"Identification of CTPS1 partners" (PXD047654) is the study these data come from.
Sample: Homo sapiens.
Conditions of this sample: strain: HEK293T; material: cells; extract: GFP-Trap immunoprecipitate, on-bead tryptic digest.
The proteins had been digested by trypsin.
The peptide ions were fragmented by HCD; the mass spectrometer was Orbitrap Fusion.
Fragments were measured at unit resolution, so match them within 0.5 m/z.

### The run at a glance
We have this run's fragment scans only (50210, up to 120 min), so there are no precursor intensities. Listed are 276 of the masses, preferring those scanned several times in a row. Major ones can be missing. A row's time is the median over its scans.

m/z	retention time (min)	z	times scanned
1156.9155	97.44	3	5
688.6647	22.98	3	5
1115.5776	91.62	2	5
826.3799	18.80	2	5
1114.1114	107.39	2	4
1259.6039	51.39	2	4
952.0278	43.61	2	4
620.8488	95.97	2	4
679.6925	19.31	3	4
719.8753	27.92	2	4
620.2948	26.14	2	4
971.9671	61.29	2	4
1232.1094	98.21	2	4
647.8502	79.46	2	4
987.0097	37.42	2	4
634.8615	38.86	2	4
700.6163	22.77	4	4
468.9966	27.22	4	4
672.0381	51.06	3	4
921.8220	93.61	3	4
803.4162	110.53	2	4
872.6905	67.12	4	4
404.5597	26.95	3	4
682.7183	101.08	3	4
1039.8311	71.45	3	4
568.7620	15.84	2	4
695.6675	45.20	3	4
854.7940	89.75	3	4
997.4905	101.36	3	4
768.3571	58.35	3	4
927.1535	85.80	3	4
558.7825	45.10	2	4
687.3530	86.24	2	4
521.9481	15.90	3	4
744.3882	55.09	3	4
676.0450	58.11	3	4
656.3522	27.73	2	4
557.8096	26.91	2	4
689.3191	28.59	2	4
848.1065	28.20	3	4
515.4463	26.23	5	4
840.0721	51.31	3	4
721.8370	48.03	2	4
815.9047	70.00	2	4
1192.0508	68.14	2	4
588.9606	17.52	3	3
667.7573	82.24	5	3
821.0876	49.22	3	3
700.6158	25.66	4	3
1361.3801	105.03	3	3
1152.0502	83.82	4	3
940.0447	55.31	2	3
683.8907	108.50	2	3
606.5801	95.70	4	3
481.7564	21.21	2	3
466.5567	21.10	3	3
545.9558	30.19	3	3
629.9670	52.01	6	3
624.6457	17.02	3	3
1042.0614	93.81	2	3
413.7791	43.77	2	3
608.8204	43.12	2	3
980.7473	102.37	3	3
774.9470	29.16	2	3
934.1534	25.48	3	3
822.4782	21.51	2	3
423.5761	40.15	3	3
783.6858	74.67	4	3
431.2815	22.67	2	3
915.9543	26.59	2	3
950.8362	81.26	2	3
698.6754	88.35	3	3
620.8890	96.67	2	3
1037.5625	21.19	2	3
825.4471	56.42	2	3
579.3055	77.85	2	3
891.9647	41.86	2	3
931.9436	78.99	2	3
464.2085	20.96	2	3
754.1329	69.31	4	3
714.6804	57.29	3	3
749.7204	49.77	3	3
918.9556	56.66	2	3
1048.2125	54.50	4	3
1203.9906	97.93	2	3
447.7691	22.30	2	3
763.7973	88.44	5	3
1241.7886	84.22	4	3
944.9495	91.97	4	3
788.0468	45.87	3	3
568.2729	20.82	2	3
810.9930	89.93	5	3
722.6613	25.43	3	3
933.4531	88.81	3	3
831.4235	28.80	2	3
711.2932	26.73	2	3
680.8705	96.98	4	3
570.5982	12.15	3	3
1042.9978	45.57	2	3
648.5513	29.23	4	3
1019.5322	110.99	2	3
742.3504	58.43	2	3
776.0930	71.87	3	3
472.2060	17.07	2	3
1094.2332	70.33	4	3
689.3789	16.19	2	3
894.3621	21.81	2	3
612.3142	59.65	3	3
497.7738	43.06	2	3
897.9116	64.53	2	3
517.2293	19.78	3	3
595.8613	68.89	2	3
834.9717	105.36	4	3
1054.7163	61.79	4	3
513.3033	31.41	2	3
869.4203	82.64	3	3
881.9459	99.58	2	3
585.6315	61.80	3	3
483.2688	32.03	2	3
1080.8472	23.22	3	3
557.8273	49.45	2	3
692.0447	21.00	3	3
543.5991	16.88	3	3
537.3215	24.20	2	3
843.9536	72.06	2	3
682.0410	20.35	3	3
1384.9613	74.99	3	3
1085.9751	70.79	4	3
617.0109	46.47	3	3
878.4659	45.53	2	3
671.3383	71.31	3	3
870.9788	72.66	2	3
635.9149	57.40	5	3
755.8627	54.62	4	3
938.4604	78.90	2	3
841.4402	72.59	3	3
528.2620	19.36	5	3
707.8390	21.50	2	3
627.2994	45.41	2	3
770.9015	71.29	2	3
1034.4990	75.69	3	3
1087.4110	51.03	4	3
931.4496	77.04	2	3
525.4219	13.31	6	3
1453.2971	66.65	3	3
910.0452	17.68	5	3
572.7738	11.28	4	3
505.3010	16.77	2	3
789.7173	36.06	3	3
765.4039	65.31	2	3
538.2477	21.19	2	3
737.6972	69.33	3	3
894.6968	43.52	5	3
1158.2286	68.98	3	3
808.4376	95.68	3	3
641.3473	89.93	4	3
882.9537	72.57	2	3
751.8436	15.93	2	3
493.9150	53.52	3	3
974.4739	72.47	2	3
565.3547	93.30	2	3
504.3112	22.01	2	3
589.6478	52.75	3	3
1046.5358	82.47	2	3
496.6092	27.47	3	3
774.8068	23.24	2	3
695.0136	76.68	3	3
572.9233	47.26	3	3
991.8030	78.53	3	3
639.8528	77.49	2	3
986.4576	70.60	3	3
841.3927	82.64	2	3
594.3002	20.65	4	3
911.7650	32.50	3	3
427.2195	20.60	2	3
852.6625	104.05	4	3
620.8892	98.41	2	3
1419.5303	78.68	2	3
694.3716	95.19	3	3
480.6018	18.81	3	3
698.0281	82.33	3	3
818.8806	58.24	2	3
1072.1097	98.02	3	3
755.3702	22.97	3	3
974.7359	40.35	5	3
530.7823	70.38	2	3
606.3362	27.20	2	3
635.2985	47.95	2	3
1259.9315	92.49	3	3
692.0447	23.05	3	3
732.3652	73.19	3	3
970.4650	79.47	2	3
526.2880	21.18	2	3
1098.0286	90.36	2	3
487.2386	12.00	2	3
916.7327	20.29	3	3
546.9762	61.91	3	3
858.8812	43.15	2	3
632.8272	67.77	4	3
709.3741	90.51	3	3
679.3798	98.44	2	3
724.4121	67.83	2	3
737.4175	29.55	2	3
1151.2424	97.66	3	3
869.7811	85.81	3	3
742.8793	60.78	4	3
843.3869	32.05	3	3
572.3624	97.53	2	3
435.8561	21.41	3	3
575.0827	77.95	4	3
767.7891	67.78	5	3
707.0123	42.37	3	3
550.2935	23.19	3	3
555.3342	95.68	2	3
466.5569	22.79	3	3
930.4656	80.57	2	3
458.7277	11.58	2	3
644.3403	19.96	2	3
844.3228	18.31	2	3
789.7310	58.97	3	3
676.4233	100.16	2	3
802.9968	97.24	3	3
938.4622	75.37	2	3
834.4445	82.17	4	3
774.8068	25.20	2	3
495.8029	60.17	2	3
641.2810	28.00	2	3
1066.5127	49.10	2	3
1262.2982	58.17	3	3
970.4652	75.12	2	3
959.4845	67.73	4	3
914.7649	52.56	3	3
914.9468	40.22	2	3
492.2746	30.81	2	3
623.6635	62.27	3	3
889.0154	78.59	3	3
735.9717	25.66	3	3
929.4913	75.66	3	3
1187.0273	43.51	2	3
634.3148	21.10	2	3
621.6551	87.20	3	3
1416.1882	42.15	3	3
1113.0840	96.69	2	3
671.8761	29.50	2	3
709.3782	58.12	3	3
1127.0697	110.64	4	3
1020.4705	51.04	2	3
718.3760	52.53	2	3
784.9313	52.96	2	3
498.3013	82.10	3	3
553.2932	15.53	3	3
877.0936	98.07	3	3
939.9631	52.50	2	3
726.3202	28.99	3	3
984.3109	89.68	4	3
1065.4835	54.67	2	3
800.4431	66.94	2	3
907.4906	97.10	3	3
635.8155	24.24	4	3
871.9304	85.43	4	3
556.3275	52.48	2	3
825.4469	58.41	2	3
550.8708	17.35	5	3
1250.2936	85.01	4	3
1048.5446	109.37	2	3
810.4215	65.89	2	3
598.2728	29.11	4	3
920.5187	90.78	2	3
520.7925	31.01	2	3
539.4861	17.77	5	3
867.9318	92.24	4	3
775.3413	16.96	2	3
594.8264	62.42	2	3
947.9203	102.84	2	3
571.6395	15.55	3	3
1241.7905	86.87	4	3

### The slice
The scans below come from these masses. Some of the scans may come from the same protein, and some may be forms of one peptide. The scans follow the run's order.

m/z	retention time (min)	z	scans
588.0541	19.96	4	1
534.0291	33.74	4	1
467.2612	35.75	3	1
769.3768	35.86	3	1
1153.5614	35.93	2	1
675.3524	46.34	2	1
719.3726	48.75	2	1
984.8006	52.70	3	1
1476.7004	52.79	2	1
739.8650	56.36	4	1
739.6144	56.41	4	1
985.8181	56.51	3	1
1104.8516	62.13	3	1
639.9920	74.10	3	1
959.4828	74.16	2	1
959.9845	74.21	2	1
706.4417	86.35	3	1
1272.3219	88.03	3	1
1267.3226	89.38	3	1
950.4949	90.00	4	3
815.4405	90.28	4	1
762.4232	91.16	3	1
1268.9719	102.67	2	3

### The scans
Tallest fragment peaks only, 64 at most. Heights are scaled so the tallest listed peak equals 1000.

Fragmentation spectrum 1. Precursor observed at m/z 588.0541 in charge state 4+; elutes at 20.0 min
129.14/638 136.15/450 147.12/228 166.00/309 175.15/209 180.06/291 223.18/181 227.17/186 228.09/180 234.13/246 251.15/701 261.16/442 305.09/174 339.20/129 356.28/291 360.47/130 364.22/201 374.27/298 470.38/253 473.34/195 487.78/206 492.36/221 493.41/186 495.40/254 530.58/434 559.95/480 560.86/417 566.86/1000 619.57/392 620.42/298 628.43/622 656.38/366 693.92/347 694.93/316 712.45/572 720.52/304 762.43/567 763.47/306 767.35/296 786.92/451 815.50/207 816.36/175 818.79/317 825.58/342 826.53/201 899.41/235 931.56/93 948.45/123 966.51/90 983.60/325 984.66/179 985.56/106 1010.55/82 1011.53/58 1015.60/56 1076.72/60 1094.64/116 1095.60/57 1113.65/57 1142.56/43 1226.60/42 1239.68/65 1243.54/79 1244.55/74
Peak labels: 147.12 y1 +K, 261.16 y2 +N, 374.27 y3 +L, 712.45 y6 +NSH, 825.58 y7 +L, 983.60 y9 +GT, 492.36 y9++, 767.35 y13++, 815.50 y14++ +P, 251.15 b2 +IH, 364.22 b3 +L, 720.52 b6 +NKN, 129.14 y1-H2O, 356.28 y3-H2O, 966.51 y9-NH3, 1094.64 y10-NH3, 223.18 a2, 136.15 imm Y, 826.53 y7 iso1, 984.66 y9 iso1, 1095.60 y10-NH3 iso1
Proposed sequence: IHLNKNPEEYQGTLNSHLNK
Confidence: 0.99

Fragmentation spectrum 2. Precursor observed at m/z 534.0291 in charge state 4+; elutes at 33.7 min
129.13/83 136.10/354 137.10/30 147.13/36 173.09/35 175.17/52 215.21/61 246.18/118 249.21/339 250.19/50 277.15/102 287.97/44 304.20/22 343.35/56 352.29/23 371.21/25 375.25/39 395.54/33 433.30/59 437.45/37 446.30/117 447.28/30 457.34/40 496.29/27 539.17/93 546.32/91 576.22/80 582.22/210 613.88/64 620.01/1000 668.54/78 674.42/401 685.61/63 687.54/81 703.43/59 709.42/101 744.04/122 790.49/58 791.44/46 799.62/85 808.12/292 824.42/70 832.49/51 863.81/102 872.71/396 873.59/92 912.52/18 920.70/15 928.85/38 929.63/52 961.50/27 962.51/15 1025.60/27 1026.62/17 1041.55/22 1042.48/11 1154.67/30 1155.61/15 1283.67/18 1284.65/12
Peak labels: 175.17 y1 +R, 246.18 y2 +A, 375.25 y3 +E, 446.30 y4 +A, 287.97 y5++ +K, 703.43 y6 +E, 352.29 y6++, 832.49 y7 +E, 961.50 y8 +E, 687.54 y11++ +RQQ, 744.04 y12++ +L, 808.12 y13++ +Q, 539.17 y13+++, 872.71 y14++ +E, 582.22 y14+++, 928.85 y15++ +L, 620.01 y15+++, 674.42 y16+++ +Y, 277.15 b2 +LY, 576.22 y14-H2O+++, 1154.67 b9-H2O, 249.21 a2, 863.81 y14-H2O++ or y14-NH3++, 136.10 imm Y, 447.28 y4 iso1, 962.51 y8 iso1
Proposed sequence: LYLEQLRQQEEEKAEAR
Confidence: 0.99

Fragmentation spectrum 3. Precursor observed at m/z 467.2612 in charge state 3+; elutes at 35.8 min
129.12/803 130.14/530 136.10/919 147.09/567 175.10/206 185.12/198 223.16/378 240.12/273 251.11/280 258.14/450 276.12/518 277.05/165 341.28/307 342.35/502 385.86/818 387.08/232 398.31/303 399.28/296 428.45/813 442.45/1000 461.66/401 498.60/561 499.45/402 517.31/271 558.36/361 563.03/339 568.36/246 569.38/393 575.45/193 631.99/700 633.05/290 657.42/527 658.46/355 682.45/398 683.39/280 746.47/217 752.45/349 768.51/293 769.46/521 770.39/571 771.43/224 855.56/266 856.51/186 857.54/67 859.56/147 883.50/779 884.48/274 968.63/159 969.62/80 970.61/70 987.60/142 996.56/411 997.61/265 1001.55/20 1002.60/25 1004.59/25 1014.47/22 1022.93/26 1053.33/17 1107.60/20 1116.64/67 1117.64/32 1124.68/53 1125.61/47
Peak labels: 147.09 y1 +K, 276.12 y2 +E, 517.31 y4 +LQ, 575.45 y9++, 631.99 y10++ +L, 251.11 b2 +HL, 342.35 b5++ +RFE, 770.39 b6 +S, 385.86 b6++, 883.50 b7 +I, 442.45 b7++, 996.56 b8 +L, 498.60 b8++, 1124.68 b9 +Q, 563.03 b9++, 129.12 y1-H2O, 1107.60 b9-NH3, 223.16 a2, 771.43 b6 iso1, 884.48 b7 iso1, 997.61 b8 iso1, 1125.61 b9 iso1
Proposed sequence: HLRFESILQEK
Confidence: 0.99

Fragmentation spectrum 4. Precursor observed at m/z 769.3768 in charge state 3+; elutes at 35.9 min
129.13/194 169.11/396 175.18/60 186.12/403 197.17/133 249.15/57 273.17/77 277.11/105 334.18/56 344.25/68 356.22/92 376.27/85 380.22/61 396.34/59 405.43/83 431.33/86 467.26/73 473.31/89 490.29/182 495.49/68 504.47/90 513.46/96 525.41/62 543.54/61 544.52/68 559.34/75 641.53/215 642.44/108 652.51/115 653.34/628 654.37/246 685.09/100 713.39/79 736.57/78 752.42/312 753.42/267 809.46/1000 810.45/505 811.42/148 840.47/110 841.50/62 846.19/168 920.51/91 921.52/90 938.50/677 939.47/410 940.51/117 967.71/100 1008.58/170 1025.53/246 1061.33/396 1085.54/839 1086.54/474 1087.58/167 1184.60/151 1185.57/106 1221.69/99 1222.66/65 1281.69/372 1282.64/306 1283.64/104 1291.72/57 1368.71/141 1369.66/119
Peak labels: 175.18 y1 +R, 376.27 y3 +NS, 490.29 y4 +N, 653.34 y5 +Y, 752.42 y6 +V, 809.46 y7 +G, 405.43 y7++, 1085.54 y9 +FE, 543.54 y9++, 1184.60 y10 +V, 1281.69 y11 +P, 641.53 y11++, 846.19 y15++, 1061.33 y20++, 186.12 b2 +GQ, 273.17 b3 +S, 431.33 b5 +TG, 559.34 b6 +K, 713.39 b8 +GP, 1025.53 b11 +PQS, 513.46 b11++, 1221.69 b13 +PV, 473.31 y4-NH3, 169.11 b2-NH3, 356.22 b4-H2O, 504.47 b11-H2O++, 685.09 y12++ or b14++, 920.51 b10-H2O or y8-H2O, 938.50 y8 or b10, 1008.58 y19-H2O++ or b11-NH3, 1368.71 y12 or b14, 654.37 y5 iso1, 1086.54 y9 iso1, 1185.57 y10 iso1, 1222.66 b13 iso1, 1282.64 y11 iso1
Proposed sequence: GQSTGKGPPQSPVFEGVYNNSR
Confidence: 0.99

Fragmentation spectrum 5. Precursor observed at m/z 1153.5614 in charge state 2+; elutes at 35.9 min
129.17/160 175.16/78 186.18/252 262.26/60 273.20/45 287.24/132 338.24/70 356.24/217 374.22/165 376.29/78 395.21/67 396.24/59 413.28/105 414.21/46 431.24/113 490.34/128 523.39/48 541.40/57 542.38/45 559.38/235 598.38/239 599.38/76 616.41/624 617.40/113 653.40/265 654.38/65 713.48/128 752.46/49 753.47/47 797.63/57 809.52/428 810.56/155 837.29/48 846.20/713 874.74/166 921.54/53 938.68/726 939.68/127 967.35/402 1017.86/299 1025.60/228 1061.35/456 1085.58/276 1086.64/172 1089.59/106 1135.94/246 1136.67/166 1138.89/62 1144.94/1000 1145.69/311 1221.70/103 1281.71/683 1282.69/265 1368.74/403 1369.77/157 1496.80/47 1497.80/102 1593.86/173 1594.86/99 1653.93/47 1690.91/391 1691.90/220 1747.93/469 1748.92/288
Same neutral mass as scan 4, in a different charge state and at about the same time. The peaks in common include that scan's y4, y5, y6, y7, y9, y11, y15++ and y20++.
Peak labels: 175.16 y1 +R, 262.26 y2 +S, 376.29 y3 +N, 490.34 y4 +N, 653.40 y5 +Y, 752.46 y6 +V, 809.52 y7 +G, 1085.58 y9 +FE, 1281.71 y11 +PV, 1368.74 y12 +S, 1496.80 y13 +Q, 1593.86 y14 +P, 797.63 y14++, 1690.91 y15 +P, 846.20 y15++, 1747.93 y16 +G, 874.74 y16++, 967.35 y18++ +GK, 1017.86 y19++ +T, 1061.35 y20++ +S, 186.18 b2 +GQ, 273.20 b3 +S, 374.22 b4 +T, 431.24 b5 +G, 559.38 b6 +K, 616.41 b7 +G, 713.48 b8 +P, 1025.60 b11 +PQS, 1221.70 b13 +PV, 1497.80 b15 +FE, 1653.93 b17 +GV, 356.24 b4-H2O, 413.28 b5-H2O, 541.40 b6-H2O, 598.38 b7-H2O, 1144.94 parent-H2O++, 617.40 b7 iso1, 654.38 y5 iso1, 1086.64 y9 iso1, 1282.69 y11 iso1, 1369.77 y12 iso1, 1594.86 y14 iso1, 1691.90 y15 iso1, 1748.92 y16 iso1
Proposed sequence: GQSTGKGPPQSPVFEGVYNNSR
Confidence: 0.99

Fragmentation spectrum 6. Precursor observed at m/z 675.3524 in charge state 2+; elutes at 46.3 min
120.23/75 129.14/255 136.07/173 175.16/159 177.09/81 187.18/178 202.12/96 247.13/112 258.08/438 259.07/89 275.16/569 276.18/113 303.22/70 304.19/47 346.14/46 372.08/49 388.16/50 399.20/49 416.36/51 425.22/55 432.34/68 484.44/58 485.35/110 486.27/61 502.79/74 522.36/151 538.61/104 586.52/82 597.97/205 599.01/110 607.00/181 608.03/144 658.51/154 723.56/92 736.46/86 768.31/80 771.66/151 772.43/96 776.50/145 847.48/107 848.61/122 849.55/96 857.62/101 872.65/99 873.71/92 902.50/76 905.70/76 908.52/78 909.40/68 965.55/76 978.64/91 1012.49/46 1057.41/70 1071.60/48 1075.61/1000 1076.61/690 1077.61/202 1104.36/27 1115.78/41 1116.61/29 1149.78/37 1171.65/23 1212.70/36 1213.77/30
Peak labels: 175.16 y1 +R, 522.36 y4 +LFS, 736.46 y6 +VD, 425.22 y7++ +L, 978.64 y8 +E, 1075.61 y9 +P, 538.61 y9++, 1212.70 y10 +H, 607.00 y10++, 275.16 b2 +HH, 372.08 b3 +P, 597.97 y10-H2O++, 247.13 a2, 120.23 imm F, 1076.61 y9 iso1, 1213.77 y10 iso1
Proposed sequence: HHPELVDLFSR
Confidence: 0.99

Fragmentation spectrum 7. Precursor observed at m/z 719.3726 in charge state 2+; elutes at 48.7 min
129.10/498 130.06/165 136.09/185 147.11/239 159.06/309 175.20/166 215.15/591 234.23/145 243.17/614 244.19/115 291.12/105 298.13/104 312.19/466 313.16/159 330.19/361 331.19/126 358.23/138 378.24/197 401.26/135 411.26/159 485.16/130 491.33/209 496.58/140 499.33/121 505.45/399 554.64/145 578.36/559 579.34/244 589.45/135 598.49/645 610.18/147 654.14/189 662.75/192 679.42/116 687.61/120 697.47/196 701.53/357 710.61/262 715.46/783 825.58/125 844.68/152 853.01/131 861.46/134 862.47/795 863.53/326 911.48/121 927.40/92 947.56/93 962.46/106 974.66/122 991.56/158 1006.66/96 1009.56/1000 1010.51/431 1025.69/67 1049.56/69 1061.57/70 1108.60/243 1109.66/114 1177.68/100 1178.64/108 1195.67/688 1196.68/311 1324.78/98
Peak labels: 147.11 y1 +K, 234.23 y2 +S, 291.12 y3 +G, 378.24 y4 +S, 491.33 y5 +L, 578.36 y6 +S, 715.46 y7 +H, 358.23 y7++, 862.47 y8 +F, 1009.56 y9 +F, 505.45 y9++, 1108.60 y10 +V, 1195.67 y11 +S, 598.49 y11++, 1324.78 y12 +E, 243.17 b2 +LE, 330.19 b3 +S, 947.56 b8, 129.10 y1-H2O, 991.56 y9-H2O, 1177.68 y11-H2O, 1178.64 y11-NH3, 589.45 y11-H2O++, 312.19 b3-H2O, 411.26 b4-H2O, 215.15 a2, 401.26 a4, 710.61 parent-H2O++, 579.34 y6 iso1, 863.53 y8 iso1, 1010.51 y9 iso1, 1109.66 y10 iso1, 1196.68 y11 iso1
Proposed sequence: LESVFFHSLSGSK
Confidence: 0.99

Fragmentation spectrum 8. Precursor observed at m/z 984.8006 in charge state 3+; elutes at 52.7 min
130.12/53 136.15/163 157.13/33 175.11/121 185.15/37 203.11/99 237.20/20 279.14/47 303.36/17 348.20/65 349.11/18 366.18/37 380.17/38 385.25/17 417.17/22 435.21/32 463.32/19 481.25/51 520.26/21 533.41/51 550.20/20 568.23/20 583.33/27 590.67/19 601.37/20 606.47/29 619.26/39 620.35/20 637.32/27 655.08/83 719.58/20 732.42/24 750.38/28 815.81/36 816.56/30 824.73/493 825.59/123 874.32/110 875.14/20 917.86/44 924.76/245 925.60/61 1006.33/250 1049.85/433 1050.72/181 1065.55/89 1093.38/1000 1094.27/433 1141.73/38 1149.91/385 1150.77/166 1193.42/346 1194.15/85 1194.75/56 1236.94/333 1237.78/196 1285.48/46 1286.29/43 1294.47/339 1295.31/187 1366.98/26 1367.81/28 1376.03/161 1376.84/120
Peak labels: 175.11 y1 +R, 606.47 y4 +FRQ, 1065.55 y8, 533.41 y8++, 719.58 y11++ +EKD, 824.73 y13++ +PL, 874.32 y14++ +V, 924.76 y15++ +T, 1006.33 y16++ +Y, 1049.85 y17++ +S, 1093.38 y18++ +S, 1149.91 y19++ +L, 1193.42 y20++ +S, 1236.94 y21++ +S, 1294.47 y22++ +D, 1376.03 y23++ +Y, 203.11 b2 +TT, 366.18 b3 +Y, 481.25 b4 +D, 568.23 b5 +S, 157.13 y1-H2O, 185.15 b2-H2O, 348.20 b3-H2O, 637.32 b6-H2O, 750.38 b7-H2O, 655.08 b6 or y10++, 136.15 imm Y
Proposed sequence: TTYDSSLSSYTVPLEKDNSEEFRQR
Confidence: 0.99

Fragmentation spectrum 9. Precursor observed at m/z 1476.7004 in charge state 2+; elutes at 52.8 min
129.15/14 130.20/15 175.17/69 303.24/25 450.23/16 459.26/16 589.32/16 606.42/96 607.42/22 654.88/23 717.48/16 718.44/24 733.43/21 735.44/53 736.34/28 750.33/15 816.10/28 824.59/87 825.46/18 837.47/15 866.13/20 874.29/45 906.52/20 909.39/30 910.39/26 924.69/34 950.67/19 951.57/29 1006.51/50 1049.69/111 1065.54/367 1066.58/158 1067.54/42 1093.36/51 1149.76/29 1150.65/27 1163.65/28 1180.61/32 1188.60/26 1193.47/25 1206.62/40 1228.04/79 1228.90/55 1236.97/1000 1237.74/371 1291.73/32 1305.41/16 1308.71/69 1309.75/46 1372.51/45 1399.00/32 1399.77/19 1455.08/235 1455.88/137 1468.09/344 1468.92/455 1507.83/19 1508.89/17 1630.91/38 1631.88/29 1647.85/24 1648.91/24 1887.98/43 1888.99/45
Same neutral mass as scan 8, in a different charge state and at about the same time. Shared peaks include scan 8's y8, y13++, y14++, y15++, y17++, y18++, y19++ and y21++.
Peak labels: 303.24 y2 +QR, 459.26 y3 +R, 606.42 y4 +F, 735.44 y5 +E, 951.57 y7 +SE, 1065.54 y8 +N, 1180.61 y9 +D, 1308.71 y10 +K, 1647.85 y13 +PLE, 824.59 y13++, 874.29 y14++ +V, 924.69 y15++ +T, 1049.69 y17++ +SY, 1093.36 y18++ +S, 1149.76 y19++ +L, 1236.97 y21++ +SS, 1206.62 b11, 1887.98 b17, 717.48 y5-H2O, 718.44 y5-NH3, 1163.65 y9-NH3, 1291.73 y10-NH3, 1630.91 y13-NH3, 750.33 b7-H2O, 837.47 b8-H2O, 1188.60 b11-H2O, 1468.09 parent-H2O++, 607.42 y4 iso1, 736.34 y5 iso1, 1066.58 y8 iso1, 1309.75 y10 iso1, 1631.88 y13-NH3 iso1, 1648.91 y13 iso1, 1888.99 b17 iso1
Proposed sequence: TTYDSSLSSYTVPLEKDNSEEFRQR
Confidence: 0.99

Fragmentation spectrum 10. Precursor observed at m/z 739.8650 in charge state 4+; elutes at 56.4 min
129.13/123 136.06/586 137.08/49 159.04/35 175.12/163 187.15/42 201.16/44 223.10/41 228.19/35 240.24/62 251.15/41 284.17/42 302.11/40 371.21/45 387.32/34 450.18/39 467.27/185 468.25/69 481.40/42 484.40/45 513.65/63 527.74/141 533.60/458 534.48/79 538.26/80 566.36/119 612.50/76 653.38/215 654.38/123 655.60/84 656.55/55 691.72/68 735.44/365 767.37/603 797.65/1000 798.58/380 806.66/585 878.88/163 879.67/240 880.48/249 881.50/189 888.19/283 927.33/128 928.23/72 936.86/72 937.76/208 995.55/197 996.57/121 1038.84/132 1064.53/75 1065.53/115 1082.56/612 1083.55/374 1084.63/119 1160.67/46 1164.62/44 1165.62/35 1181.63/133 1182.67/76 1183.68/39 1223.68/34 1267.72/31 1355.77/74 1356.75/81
Peak labels: 175.12 y1 +R, 467.27 y3 +YE, 566.36 y4 +V, 653.38 y5 +S, 767.37 y6 +N, 880.48 y7 +I, 995.55 y8 +D, 1082.56 y9 +S, 1181.63 y10 +V, 371.21 b3 +KEI, 484.40 b4 +L, 1223.68 b11, 612.50 b11++, 806.66 b15++, 888.19 b16++ +Y, 937.76 b17++ +V, 1038.84 b19++ +SD, 450.18 y3-NH3, 1064.53 y9-H2O, 1065.53 y9-NH3, 1164.62 y10-NH3, 240.24 b2-H2O, 797.65 b22+++ or b15-H2O++, 878.88 b16-H2O++ or b24-H2O+++, 735.44 parent-H2O++++, 136.06 imm Y, 468.25 y3 iso1, 996.57 y8 iso1, 1083.55 y9 iso1, 1165.62 y10-NH3 iso1, 1182.67 y10 iso1
Proposed sequence: KEILSNLHNSSSDVSYVSDINSVYER with an M+1 precursor
Confidence: 0.99

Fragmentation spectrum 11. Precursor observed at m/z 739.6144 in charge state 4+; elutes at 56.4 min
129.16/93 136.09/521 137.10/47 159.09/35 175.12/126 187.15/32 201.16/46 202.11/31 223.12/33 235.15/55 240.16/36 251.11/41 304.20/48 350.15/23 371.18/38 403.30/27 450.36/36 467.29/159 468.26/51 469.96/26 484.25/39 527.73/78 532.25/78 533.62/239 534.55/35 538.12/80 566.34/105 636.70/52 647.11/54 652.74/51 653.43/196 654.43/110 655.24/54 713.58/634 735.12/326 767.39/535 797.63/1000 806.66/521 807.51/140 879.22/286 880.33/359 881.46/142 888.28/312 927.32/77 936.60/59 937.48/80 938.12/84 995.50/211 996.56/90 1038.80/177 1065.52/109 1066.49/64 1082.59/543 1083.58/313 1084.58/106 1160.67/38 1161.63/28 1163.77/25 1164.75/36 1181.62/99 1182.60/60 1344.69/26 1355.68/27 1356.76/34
Peak labels: 175.12 y1 +R, 304.20 y2 +E, 467.29 y3 +Y, 566.34 y4 +V, 653.43 y5 +S, 767.39 y6 +N, 880.33 y7 +I, 995.50 y8 +D, 1082.59 y9 +S, 1181.62 y10 +V, 1344.69 y11 +Y, 371.18 b3 +KEI, 484.25 b4 +L, 713.58 b13++, 806.66 b15++ +VS, 538.12 b15+++, 888.28 b16++ +Y, 937.48 b17++ +V, 1038.80 b19++ +SD, 1065.52 y9-NH3, 240.16 b2-H2O, 797.63 b22+++ or b15-H2O++, 735.12 parent-H2O++++, 136.09 imm Y, 654.43 y5 iso1, 881.46 y7 iso1, 996.56 y8 iso1, 1066.49 y9-NH3 iso1, 1083.58 y9 iso1, 1182.60 y10 iso1
Proposed sequence: KEILSNLHNSSSDVSYVSDINSVYER
Confidence: 0.99

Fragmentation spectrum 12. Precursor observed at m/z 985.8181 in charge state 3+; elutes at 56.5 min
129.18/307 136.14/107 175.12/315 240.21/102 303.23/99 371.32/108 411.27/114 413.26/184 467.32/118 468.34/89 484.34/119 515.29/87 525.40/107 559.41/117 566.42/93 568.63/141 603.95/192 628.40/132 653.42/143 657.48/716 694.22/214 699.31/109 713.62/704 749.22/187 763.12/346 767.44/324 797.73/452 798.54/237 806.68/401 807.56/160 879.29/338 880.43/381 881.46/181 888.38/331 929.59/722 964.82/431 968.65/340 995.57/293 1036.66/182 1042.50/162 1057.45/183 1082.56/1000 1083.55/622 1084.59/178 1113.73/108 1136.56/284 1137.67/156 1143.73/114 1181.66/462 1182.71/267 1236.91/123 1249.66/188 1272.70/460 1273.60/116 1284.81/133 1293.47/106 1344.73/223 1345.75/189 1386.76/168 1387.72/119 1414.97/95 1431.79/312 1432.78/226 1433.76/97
Same neutral mass as scan 11, in a different charge state and at about the same time. Recurring here: scan 11's y4, y5, y6, y7, y8, y9, y10 and y11.
Peak labels: 175.12 y1 +R, 467.32 y3 +YE, 566.42 y4 +V, 653.42 y5 +S, 767.44 y6 +N, 880.43 y7 +I, 995.57 y8 +D, 1082.56 y9 +S, 1181.66 y10 +V, 1344.73 y11 +Y, 1431.79 y12 +S, 1293.47 y23++, 371.32 b3 +KEI, 484.34 b4 +L, 525.40 b9++, 713.62 b13++, 763.12 b14++ +V, 806.68 b15++ +S, 888.38 b16++ +Y, 240.21 b2-H2O, 657.48 a6, 797.73 b22+++ or b15-H2O++, 136.14 imm Y, 881.46 y7 iso1, 1083.55 y9 iso1, 1182.71 y10 iso1, 1345.75 y11 iso1, 1432.78 y12 iso1
Proposed sequence: KEILSNLHNSSSDVSYVSDINSVYER
Confidence: 0.99

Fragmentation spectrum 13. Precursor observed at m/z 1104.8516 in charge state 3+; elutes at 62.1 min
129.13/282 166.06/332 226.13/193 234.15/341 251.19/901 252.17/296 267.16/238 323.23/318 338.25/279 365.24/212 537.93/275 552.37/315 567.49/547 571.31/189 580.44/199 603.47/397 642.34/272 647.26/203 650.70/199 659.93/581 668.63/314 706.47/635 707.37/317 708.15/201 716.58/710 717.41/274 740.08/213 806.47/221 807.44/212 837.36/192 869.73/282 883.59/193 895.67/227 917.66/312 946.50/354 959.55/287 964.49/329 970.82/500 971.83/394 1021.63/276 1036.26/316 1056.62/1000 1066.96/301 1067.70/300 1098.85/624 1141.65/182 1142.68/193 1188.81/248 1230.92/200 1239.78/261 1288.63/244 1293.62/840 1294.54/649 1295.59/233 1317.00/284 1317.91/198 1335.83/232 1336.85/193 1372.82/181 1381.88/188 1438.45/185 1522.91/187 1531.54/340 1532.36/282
Peak labels: 365.24 y3 +SMK, 642.34 y5 +NY, 1293.62 y10, 647.26 y10++, 740.08 y12++ +GK, 1317.00 y23++, 1438.45 y25++ +DQ, 959.55 y25+++, 1531.54 y27++ +SV, 1066.96 y28+++ +H, 251.19 b2 +IH, 338.25 b3 +S, 552.37 b5 +VD, 537.93 b10++, 603.47 b11++ +M, 659.93 b12++ +L, 716.58 b13++ +I, 917.66 b17++, 706.47 b20+++ +GKP, 1335.83 b24++, 129.13 y1-H2O, 1098.85 parent-H2O+++, 1294.54 y10 iso1
Proposed sequence: IHSVDQGAEHMLILSSDGKPFEYDNYSMK with an M+1 precursor
Confidence: 0.90

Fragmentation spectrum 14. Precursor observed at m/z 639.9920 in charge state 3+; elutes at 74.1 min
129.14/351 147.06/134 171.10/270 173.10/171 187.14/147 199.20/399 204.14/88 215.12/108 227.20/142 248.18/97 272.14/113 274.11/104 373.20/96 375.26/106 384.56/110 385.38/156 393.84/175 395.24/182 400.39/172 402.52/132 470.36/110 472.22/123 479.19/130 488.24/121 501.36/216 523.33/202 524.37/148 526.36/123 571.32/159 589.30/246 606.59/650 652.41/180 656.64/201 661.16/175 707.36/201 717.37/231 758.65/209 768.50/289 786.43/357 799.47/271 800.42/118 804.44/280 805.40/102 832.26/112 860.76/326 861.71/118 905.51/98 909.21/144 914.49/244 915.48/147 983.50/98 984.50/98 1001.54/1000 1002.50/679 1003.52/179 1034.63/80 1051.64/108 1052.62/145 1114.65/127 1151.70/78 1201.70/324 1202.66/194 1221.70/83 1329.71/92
Peak labels: 147.06 y1 +K, 248.18 y2 +T, 395.24 y3 +F, 523.33 y4 +K, 652.41 y5 +E, 799.47 y6 +F, 400.39 y6++, 914.49 y7 +D, 1001.54 y8 +S, 501.36 y8++, 1114.65 y9 +I, 1201.70 y10 +S, 1329.71 y11 +Q, 758.65 y13++ +SV, 832.26 y14++ +F, 860.76 y15++ +G, 909.21 y16++ +P, 606.59 y16+++, 199.20 b2 +TP, 589.30 b6, 717.37 b7 +Q, 804.44 b8 +S, 129.14 y1-H2O, 983.50 y8-H2O, 472.22 b5-H2O, 571.32 b6-H2O, 786.43 b8-H2O, 393.84 b8-H2O++, 171.10 a2, 375.26 a4, 800.42 y6 iso1, 805.40 b8 iso1, 915.48 y7 iso1, 1002.50 y8 iso1, 1202.66 y10 iso1
Proposed sequence: TPGFSVQSISDFEKFTK
Confidence: 0.99

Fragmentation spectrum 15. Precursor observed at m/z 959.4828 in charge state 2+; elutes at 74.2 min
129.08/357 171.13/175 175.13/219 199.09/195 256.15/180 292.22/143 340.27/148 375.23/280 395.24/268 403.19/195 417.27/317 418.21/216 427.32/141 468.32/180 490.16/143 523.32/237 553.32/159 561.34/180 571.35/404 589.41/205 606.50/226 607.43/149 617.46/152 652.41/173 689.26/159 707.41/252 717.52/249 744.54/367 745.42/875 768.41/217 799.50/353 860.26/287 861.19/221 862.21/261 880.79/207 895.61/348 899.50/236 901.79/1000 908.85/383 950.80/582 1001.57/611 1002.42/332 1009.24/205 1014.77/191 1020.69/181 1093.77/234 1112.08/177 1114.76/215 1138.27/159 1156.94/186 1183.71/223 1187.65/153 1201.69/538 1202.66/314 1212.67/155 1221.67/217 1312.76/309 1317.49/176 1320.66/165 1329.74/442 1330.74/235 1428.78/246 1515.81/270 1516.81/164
Same neutral mass as scan 14, in a different charge state and at about the same time. The peaks in common include scan 14's y4, y5, y6, y8, y9, y10, y11 and y16++.
Peak labels: 395.24 y3 +FTK, 523.32 y4 +K, 652.41 y5 +E, 799.50 y6 +F, 1001.57 y8 +SD, 1114.76 y9 +I, 1201.69 y10 +S, 1329.74 y11 +Q, 1428.78 y12 +V, 1515.81 y13 +S, 908.85 y16++ +PGF, 199.09 b2 +TP, 256.15 b3 +G, 403.19 b4 +F, 490.16 b5 +S, 589.41 b6 +V, 717.52 b7 +Q, 129.08 y1-H2O, 1183.71 y10-H2O, 571.35 b6-H2O, 899.50 b9-H2O, 171.13 a2, 375.23 a4, 561.34 a6, 950.80 parent-H2O++, 1002.42 y8 iso1, 1202.66 y10 iso1, 1330.74 y11 iso1, 1516.81 y13 iso1
Proposed sequence: TPGFSVQSISDFEKFTK
Confidence: 0.99

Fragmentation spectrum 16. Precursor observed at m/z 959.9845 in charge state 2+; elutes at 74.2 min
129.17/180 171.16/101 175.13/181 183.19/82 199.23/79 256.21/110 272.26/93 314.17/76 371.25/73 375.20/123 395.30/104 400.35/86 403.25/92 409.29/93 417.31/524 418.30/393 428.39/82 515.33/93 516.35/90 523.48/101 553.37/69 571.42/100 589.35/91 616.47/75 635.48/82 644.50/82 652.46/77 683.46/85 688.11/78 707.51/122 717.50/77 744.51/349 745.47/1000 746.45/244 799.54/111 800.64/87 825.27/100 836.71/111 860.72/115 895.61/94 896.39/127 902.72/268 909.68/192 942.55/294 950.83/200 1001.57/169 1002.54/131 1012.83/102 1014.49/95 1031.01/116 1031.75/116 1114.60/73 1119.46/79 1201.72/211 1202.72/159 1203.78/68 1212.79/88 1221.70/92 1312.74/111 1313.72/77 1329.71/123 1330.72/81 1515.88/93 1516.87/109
Peak labels: 395.30 y3 +FTK, 523.48 y4 +K, 652.46 y5 +E, 799.54 y6 +F, 1001.57 y8 +SD, 1114.60 y9 +I, 1201.72 y10 +S, 1329.71 y11 +Q, 1515.88 y13 +SV, 860.72 y15++ +GF, 199.23 b2 +TP, 256.21 b3 +G, 403.25 b4 +F, 589.35 b6 +SV, 717.50 b7 +Q, 1119.46 b11, 129.17 y1-H2O, 635.48 y5-NH3, 1312.74 y11-NH3, 571.42 b6-H2O, 171.16 a2, 375.20 a4, 950.83 parent-H2O++, 1002.54 y8 iso1, 1202.72 y10 iso1, 1313.72 y11-NH3 iso1, 1330.72 y11 iso1, 1516.87 y13 iso1
Proposed sequence: TPGFSVQSISDFEKFTK with an M+1 precursor
Confidence: 0.99

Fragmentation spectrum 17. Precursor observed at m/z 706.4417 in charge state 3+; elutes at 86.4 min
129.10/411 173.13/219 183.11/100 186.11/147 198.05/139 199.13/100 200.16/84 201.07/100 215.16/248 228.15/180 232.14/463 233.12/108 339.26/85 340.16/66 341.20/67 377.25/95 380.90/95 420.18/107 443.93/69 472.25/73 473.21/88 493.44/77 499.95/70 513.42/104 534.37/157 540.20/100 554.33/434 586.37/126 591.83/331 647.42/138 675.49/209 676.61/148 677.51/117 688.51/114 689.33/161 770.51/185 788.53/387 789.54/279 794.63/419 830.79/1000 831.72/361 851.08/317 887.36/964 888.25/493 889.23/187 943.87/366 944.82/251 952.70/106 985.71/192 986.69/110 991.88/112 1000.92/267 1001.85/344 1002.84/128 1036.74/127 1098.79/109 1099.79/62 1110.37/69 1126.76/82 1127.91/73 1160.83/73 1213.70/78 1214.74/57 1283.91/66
Peak labels: 232.14 y2 +NV, 377.25 b3 +KFT, 675.49 b6 +LGK, 788.53 b7 +I, 499.95 b9++ +PL, 1126.76 b10 +K, 830.79 b15++, 554.33 b15+++, 887.36 b16++ +L, 591.83 b16+++, 943.87 b17++ +L, 1000.92 b18++ +N, 215.16 y2-NH3, 472.25 b4-H2O, 473.21 b4-NH3, 770.51 b7-H2O, 647.42 a6, 991.88 b18-H2O++ or y9, 1127.91 b10 iso1
Proposed sequence: KFTLGKIPLKPPPLELLNV
Confidence: 0.99

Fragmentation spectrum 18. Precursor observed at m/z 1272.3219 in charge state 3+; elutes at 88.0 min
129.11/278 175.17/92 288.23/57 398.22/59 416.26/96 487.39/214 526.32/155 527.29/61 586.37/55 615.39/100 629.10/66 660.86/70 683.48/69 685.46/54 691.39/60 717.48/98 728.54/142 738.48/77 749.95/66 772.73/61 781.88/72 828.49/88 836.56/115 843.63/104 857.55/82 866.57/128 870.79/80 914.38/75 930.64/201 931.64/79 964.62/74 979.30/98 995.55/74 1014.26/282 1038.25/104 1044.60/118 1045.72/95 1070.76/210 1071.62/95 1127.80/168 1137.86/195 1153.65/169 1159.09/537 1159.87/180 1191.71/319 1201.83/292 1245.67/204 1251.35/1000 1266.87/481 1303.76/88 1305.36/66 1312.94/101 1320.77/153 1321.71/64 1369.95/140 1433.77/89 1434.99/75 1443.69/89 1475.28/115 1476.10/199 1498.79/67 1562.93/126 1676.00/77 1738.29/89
Peak labels: 175.17 y1 +R, 288.23 y2 +L, 416.26 y3 +Q, 487.39 y4 +A, 615.39 y5 +K, 728.54 y6 +L, 843.63 y7 +D, 930.64 y8 +S, 1044.60 y9 +N, 1191.71 y10 +M[Oxidation], 1320.77 y11 +E, 660.86 y11++, 1433.77 y12 +L, 717.48 y12++, 1562.93 y13 +E, 781.88 y13++, 1676.00 y14 +L, 1038.25 y18++, 1475.28 y26++, 1738.29 y31++, 1159.09 y31+++, 1201.83 y32+++ +K, 738.48 b7, 866.57 b8 +K, 1014.26 b19++, 1070.76 b20++ +L, 1312.94 b24++, 1443.69 b26++ +M[Oxidation]N, 1303.76 y11-NH3 or b24-H2O++, 931.64 y8 iso1, 1045.72 y9 iso1, 1321.71 y11 iso1
Proposed sequence: IVKPNGEKPDEFESGISQALLELEM[Oxidation]NSDLKAQLR
Confidence: 0.99

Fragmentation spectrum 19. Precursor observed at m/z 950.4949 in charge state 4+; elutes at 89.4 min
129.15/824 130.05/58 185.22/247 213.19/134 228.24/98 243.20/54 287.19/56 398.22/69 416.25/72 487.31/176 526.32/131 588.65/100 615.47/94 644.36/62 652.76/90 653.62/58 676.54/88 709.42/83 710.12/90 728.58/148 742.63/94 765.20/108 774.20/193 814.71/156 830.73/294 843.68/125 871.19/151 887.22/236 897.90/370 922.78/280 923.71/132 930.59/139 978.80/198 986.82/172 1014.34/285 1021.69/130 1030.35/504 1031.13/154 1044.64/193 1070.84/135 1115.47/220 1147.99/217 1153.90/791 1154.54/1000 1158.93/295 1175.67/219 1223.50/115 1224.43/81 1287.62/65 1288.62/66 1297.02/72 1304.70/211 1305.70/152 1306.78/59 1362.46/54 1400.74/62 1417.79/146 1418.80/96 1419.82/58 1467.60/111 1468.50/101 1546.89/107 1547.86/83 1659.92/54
Relative to scan 18, the neutral mass is about 15.99 Da lighter. Recurring here: that scan's b20++, y3, y4, y5, y6, y7, y8 and y9. Moved by the same mass, divided by the ion's charge: scan 18's y10 to 1175.67, y11 to 1304.70, y12 to 1417.79, y12++ to 709.42, y13 to 1546.89.
Peak labels: 416.25 y3 +QLR, 487.31 y4 +A, 615.47 y5 +K, 728.58 y6 +L, 843.68 y7 +D, 930.59 y8 +S, 1044.64 y9 +N, 1175.67 y10 +M, 588.65 y10++, 1304.70 y11 +E, 1417.79 y12 +L, 709.42 y12++, 1546.89 y13 +E, 774.20 y13++, 1659.92 y14 +L, 830.73 y14++, 887.22 y15++ +L, 922.78 y16++ +A, 986.82 y17++ +Q, 1030.35 y18++ +S, 1158.93 y21++ +SGI, 1297.02 y23++ +FE, 1467.60 y26++ +PDE, 1153.90 y31+++, 213.19 b2 +IV, 742.63 b13++, 814.71 b15++ +SG, 871.19 b16++ +I, 1014.34 b19++ +SQA, 676.54 b19+++, 1070.84 b20++ +L, 398.22 y3-H2O, 1400.74 y12-NH3, 185.22 a2, 978.80 b18++ or y26+++, 1115.47 y20++ or y30-H2O+++, 1223.50 y22++ or y33-H2O+++, 1305.70 y11 iso1, 1547.86 y13 iso1
Proposed sequence: IVKPNGEKPDEFESGISQALLELEMNSDLKAQLR
Confidence: 0.99

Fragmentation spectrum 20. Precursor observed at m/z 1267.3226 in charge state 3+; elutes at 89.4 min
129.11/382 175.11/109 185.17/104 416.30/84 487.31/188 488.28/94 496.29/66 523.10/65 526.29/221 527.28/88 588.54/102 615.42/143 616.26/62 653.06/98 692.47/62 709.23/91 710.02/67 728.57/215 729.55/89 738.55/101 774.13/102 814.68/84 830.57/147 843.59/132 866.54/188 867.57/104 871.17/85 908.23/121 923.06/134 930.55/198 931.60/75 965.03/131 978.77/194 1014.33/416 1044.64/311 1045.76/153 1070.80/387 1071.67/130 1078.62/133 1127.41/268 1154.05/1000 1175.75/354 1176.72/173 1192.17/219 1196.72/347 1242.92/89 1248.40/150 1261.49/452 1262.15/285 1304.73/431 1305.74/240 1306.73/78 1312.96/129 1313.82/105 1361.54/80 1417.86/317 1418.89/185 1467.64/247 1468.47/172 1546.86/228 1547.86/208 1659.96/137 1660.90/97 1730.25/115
Compared with scan 19, the neutral mass is about 1.00 Da heavier. Recurring here: scan 19's y11, y12, y13, y13++, y14, y14++, y26++ and y31+++.
Peak labels: 175.11 y1 +R, 416.30 y3 +QL, 487.31 y4 +A, 615.42 y5 +K, 728.57 y6 +L, 843.59 y7 +D, 930.55 y8 +S, 1044.64 y9 +N, 523.10 y9++, 1175.75 y10 +M, 588.54 y10++, 1304.73 y11 +E, 1417.86 y12 +L, 1546.86 y13 +E, 774.13 y13++, 1659.96 y14 +L, 830.57 y14++, 1361.54 y24++, 908.23 y24+++, 1467.64 y26++ +PD, 1730.25 y31++, 1154.05 y31+++, 1196.72 y32+++ +K, 738.55 b7, 866.54 b8 +K, 1078.62 b10 +PD, 814.68 b15++, 871.17 b16++ +I, 1014.33 b19++ +SQ[Deamidated]A, 1070.80 b20++ +L, 1192.17 b22++ +LE, 185.17 a2, 1261.49 parent-H2O+++, 616.26 y5 iso1, 729.55 y6 iso1, 867.57 b8 iso1, 931.60 y8 iso1, 1045.76 y9 iso1, 1176.72 y10 iso1, 1305.74 y11 iso1, 1418.89 y12 iso1, 1547.86 y13 iso1, 1660.90 y14 iso1
Proposed sequence: IVKPNGEKPDEFESGISQ[Deamidated]ALLELEMNSDLKAQLR
Confidence: 0.60

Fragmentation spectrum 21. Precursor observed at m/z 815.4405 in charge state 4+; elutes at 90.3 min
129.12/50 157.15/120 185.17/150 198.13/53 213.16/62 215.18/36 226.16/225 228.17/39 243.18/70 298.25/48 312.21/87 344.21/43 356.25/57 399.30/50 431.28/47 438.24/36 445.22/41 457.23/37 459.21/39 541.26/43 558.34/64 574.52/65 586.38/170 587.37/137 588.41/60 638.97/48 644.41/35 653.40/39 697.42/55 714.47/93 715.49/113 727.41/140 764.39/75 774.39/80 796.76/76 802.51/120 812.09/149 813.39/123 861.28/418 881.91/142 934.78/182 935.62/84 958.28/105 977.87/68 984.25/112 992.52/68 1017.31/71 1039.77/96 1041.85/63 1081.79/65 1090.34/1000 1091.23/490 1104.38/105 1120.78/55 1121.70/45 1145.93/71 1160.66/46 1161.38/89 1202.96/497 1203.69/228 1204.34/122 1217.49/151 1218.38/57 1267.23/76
Peak labels: 992.52 y10, 1120.78 y11 +K, 861.28 y16++, 934.78 y17++ +F, 984.25 y18++ +V, 1041.85 y19++ +D, 1090.34 y20++ +P, 727.41 y20+++, 1202.96 y22++ +PQ, 802.51 y22+++, 185.17 b2 +AL, 298.25 b3 +L, 399.30 b4 +T, 129.12 y1-H2O, 243.18 y2-NH3, 1217.49 y12-H2O, 1160.66 b11-NH3, 157.15 a2, 586.38 a6, 714.47 a7, 1121.70 y11 iso1, 1218.38 y12-H2O iso1
Proposed sequence: ALLTTNQLPQPDVFPLFKDKGGPEFSSALK
Confidence: 0.90

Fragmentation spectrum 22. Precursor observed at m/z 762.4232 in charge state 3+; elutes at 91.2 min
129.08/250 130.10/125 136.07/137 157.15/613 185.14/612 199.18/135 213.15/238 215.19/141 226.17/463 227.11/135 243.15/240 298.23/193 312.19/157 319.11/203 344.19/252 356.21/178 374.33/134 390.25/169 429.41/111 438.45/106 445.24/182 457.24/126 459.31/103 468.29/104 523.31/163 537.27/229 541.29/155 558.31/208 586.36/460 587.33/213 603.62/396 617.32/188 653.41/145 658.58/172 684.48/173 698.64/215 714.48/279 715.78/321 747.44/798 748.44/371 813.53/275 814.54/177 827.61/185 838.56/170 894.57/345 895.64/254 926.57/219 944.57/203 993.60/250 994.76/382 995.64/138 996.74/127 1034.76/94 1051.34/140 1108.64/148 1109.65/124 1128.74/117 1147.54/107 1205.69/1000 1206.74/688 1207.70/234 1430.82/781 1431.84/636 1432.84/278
Compared with scan 21, the neutral mass is about 973.49 Da lighter. The peaks in common include that scan's b2 and b3. Moved by the same mass, divided by the ion's charge: that scan's y16++ to 374.33 (y6++ here), y20++ to 603.62 (y10++ here), y22++ to 715.78 (y12++ here).
Peak labels: 390.25 y3 +KDK, 537.27 y4 +F, 747.44 y6 +PL, 374.33 y6++, 894.57 y7 +F, 993.60 y8 +V, 1108.64 y9 +D, 1205.69 y10 +P, 603.62 y10++, 1430.82 y12 +PQ, 715.78 y12++, 558.31 y14+++ +QL, 994.76 y17++ +TTN, 1051.34 y18++ +L, 185.14 b2 +AL, 298.23 b3 +L, 541.29 b10++, 129.08 y1-H2O, 838.56 b8-NH3, 157.15 a2, 586.36 a6, 714.48 a7, 827.61 y14-H2O++ or a8, 748.44 y6 iso1, 895.64 y7 iso1, 1109.65 y9 iso1, 1206.74 y10 iso1, 1431.84 y12 iso1
Proposed sequence: ALLTTNQLPQPDVFPLFKDK
Confidence: 0.99

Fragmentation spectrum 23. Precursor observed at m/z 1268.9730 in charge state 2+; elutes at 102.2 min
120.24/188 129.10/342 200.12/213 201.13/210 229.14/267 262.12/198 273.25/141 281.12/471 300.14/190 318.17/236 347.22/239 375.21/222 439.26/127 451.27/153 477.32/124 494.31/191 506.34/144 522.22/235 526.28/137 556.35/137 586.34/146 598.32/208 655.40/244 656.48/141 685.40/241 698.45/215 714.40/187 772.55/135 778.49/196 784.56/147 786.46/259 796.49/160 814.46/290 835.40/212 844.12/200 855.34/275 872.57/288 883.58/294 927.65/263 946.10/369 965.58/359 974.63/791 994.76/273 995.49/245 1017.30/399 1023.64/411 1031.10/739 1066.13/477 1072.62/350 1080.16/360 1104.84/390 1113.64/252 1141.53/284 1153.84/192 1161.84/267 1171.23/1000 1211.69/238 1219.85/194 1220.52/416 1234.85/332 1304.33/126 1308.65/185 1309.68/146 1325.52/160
Peak labels: no assignments
Proposed sequence: unidentified

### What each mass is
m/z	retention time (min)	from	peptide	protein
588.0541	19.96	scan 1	IHLNKNPEEYQGTLNSHLNK	IBTK
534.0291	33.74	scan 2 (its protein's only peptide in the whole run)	LYLEQLRQQEEEKAEAR	RRP9 (rests on one peptide)
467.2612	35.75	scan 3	HLRFESILQEK	HERC5
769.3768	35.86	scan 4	GQSTGKGPPQSPVFEGVYNNSR	ATXN2L
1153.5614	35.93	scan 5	GQSTGKGPPQSPVFEGVYNNSR	ATXN2L
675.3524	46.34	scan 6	HHPELVDLFSR	IBTK
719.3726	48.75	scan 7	LESVFFHSLSGSK	SRFBP1
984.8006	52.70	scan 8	TTYDSSLSSYTVPLEKDNSEEFRQR	ATXN2L
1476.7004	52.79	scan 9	TTYDSSLSSYTVPLEKDNSEEFRQR	ATXN2L
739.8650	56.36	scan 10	KEILSNLHNSSSDVSYVSDINSVYER with an M+1 precursor	IBTK
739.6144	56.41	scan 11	KEILSNLHNSSSDVSYVSDINSVYER	IBTK
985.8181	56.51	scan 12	KEILSNLHNSSSDVSYVSDINSVYER	IBTK
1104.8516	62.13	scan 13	IHSVDQGAEHMLILSSDGKPFEYDNYSMK with an M+1 precursor	HERC5
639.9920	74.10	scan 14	TPGFSVQSISDFEKFTK	AATF
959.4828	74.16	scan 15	TPGFSVQSISDFEKFTK	AATF
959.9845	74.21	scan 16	TPGFSVQSISDFEKFTK with an M+1 precursor	AATF
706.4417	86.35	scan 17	KFTLGKIPLKPPPLELLNV	NUP42
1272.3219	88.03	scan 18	IVKPNGEKPDEFESGISQALLELEM[Oxidation]NSDLKAQLR	RPS7
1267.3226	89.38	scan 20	IVKPNGEKPDEFESGISQ[Deamidated]ALLELEMNSDLKAQLR (uncertain)	RPS7, if the peptide is right
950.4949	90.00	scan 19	IVKPNGEKPDEFESGISQALLELEMNSDLKAQLR	RPS7
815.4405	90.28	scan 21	ALLTTNQLPQPDVFPLFKDKGGPEFSSALK	AATF
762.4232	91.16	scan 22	ALLTTNQLPQPDVFPLFKDK	AATF
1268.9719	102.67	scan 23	no label	-

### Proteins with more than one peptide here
- Scans 1, 6, 10, 11 and 12: 3 peptides of Inhibitor of Bruton tyrosine kinase (IBTK, Q9P2D0). These scans cover residues 164-174, 475-500 and 651-670 of its 1353 residues.
- Scans 3 and 13: 2 peptides of E3 ISG15--protein ligase HERC5 (HERC5, Q9UII4). These scans cover residues 99-138 of its 1024 residues.
- Scans 4, 5, 8 and 9: 2 peptides of Ataxin-2-like protein (ATXN2L, Q8WWM7). These scans cover residues 101-122 and 268-292 of its 1075 residues.
- Scans 14, 15, 16, 21 and 22: 3 peptides of Protein AATF (AATF, Q9NY61). These scans cover residues 146-162 and 247-276 of its 560 residues.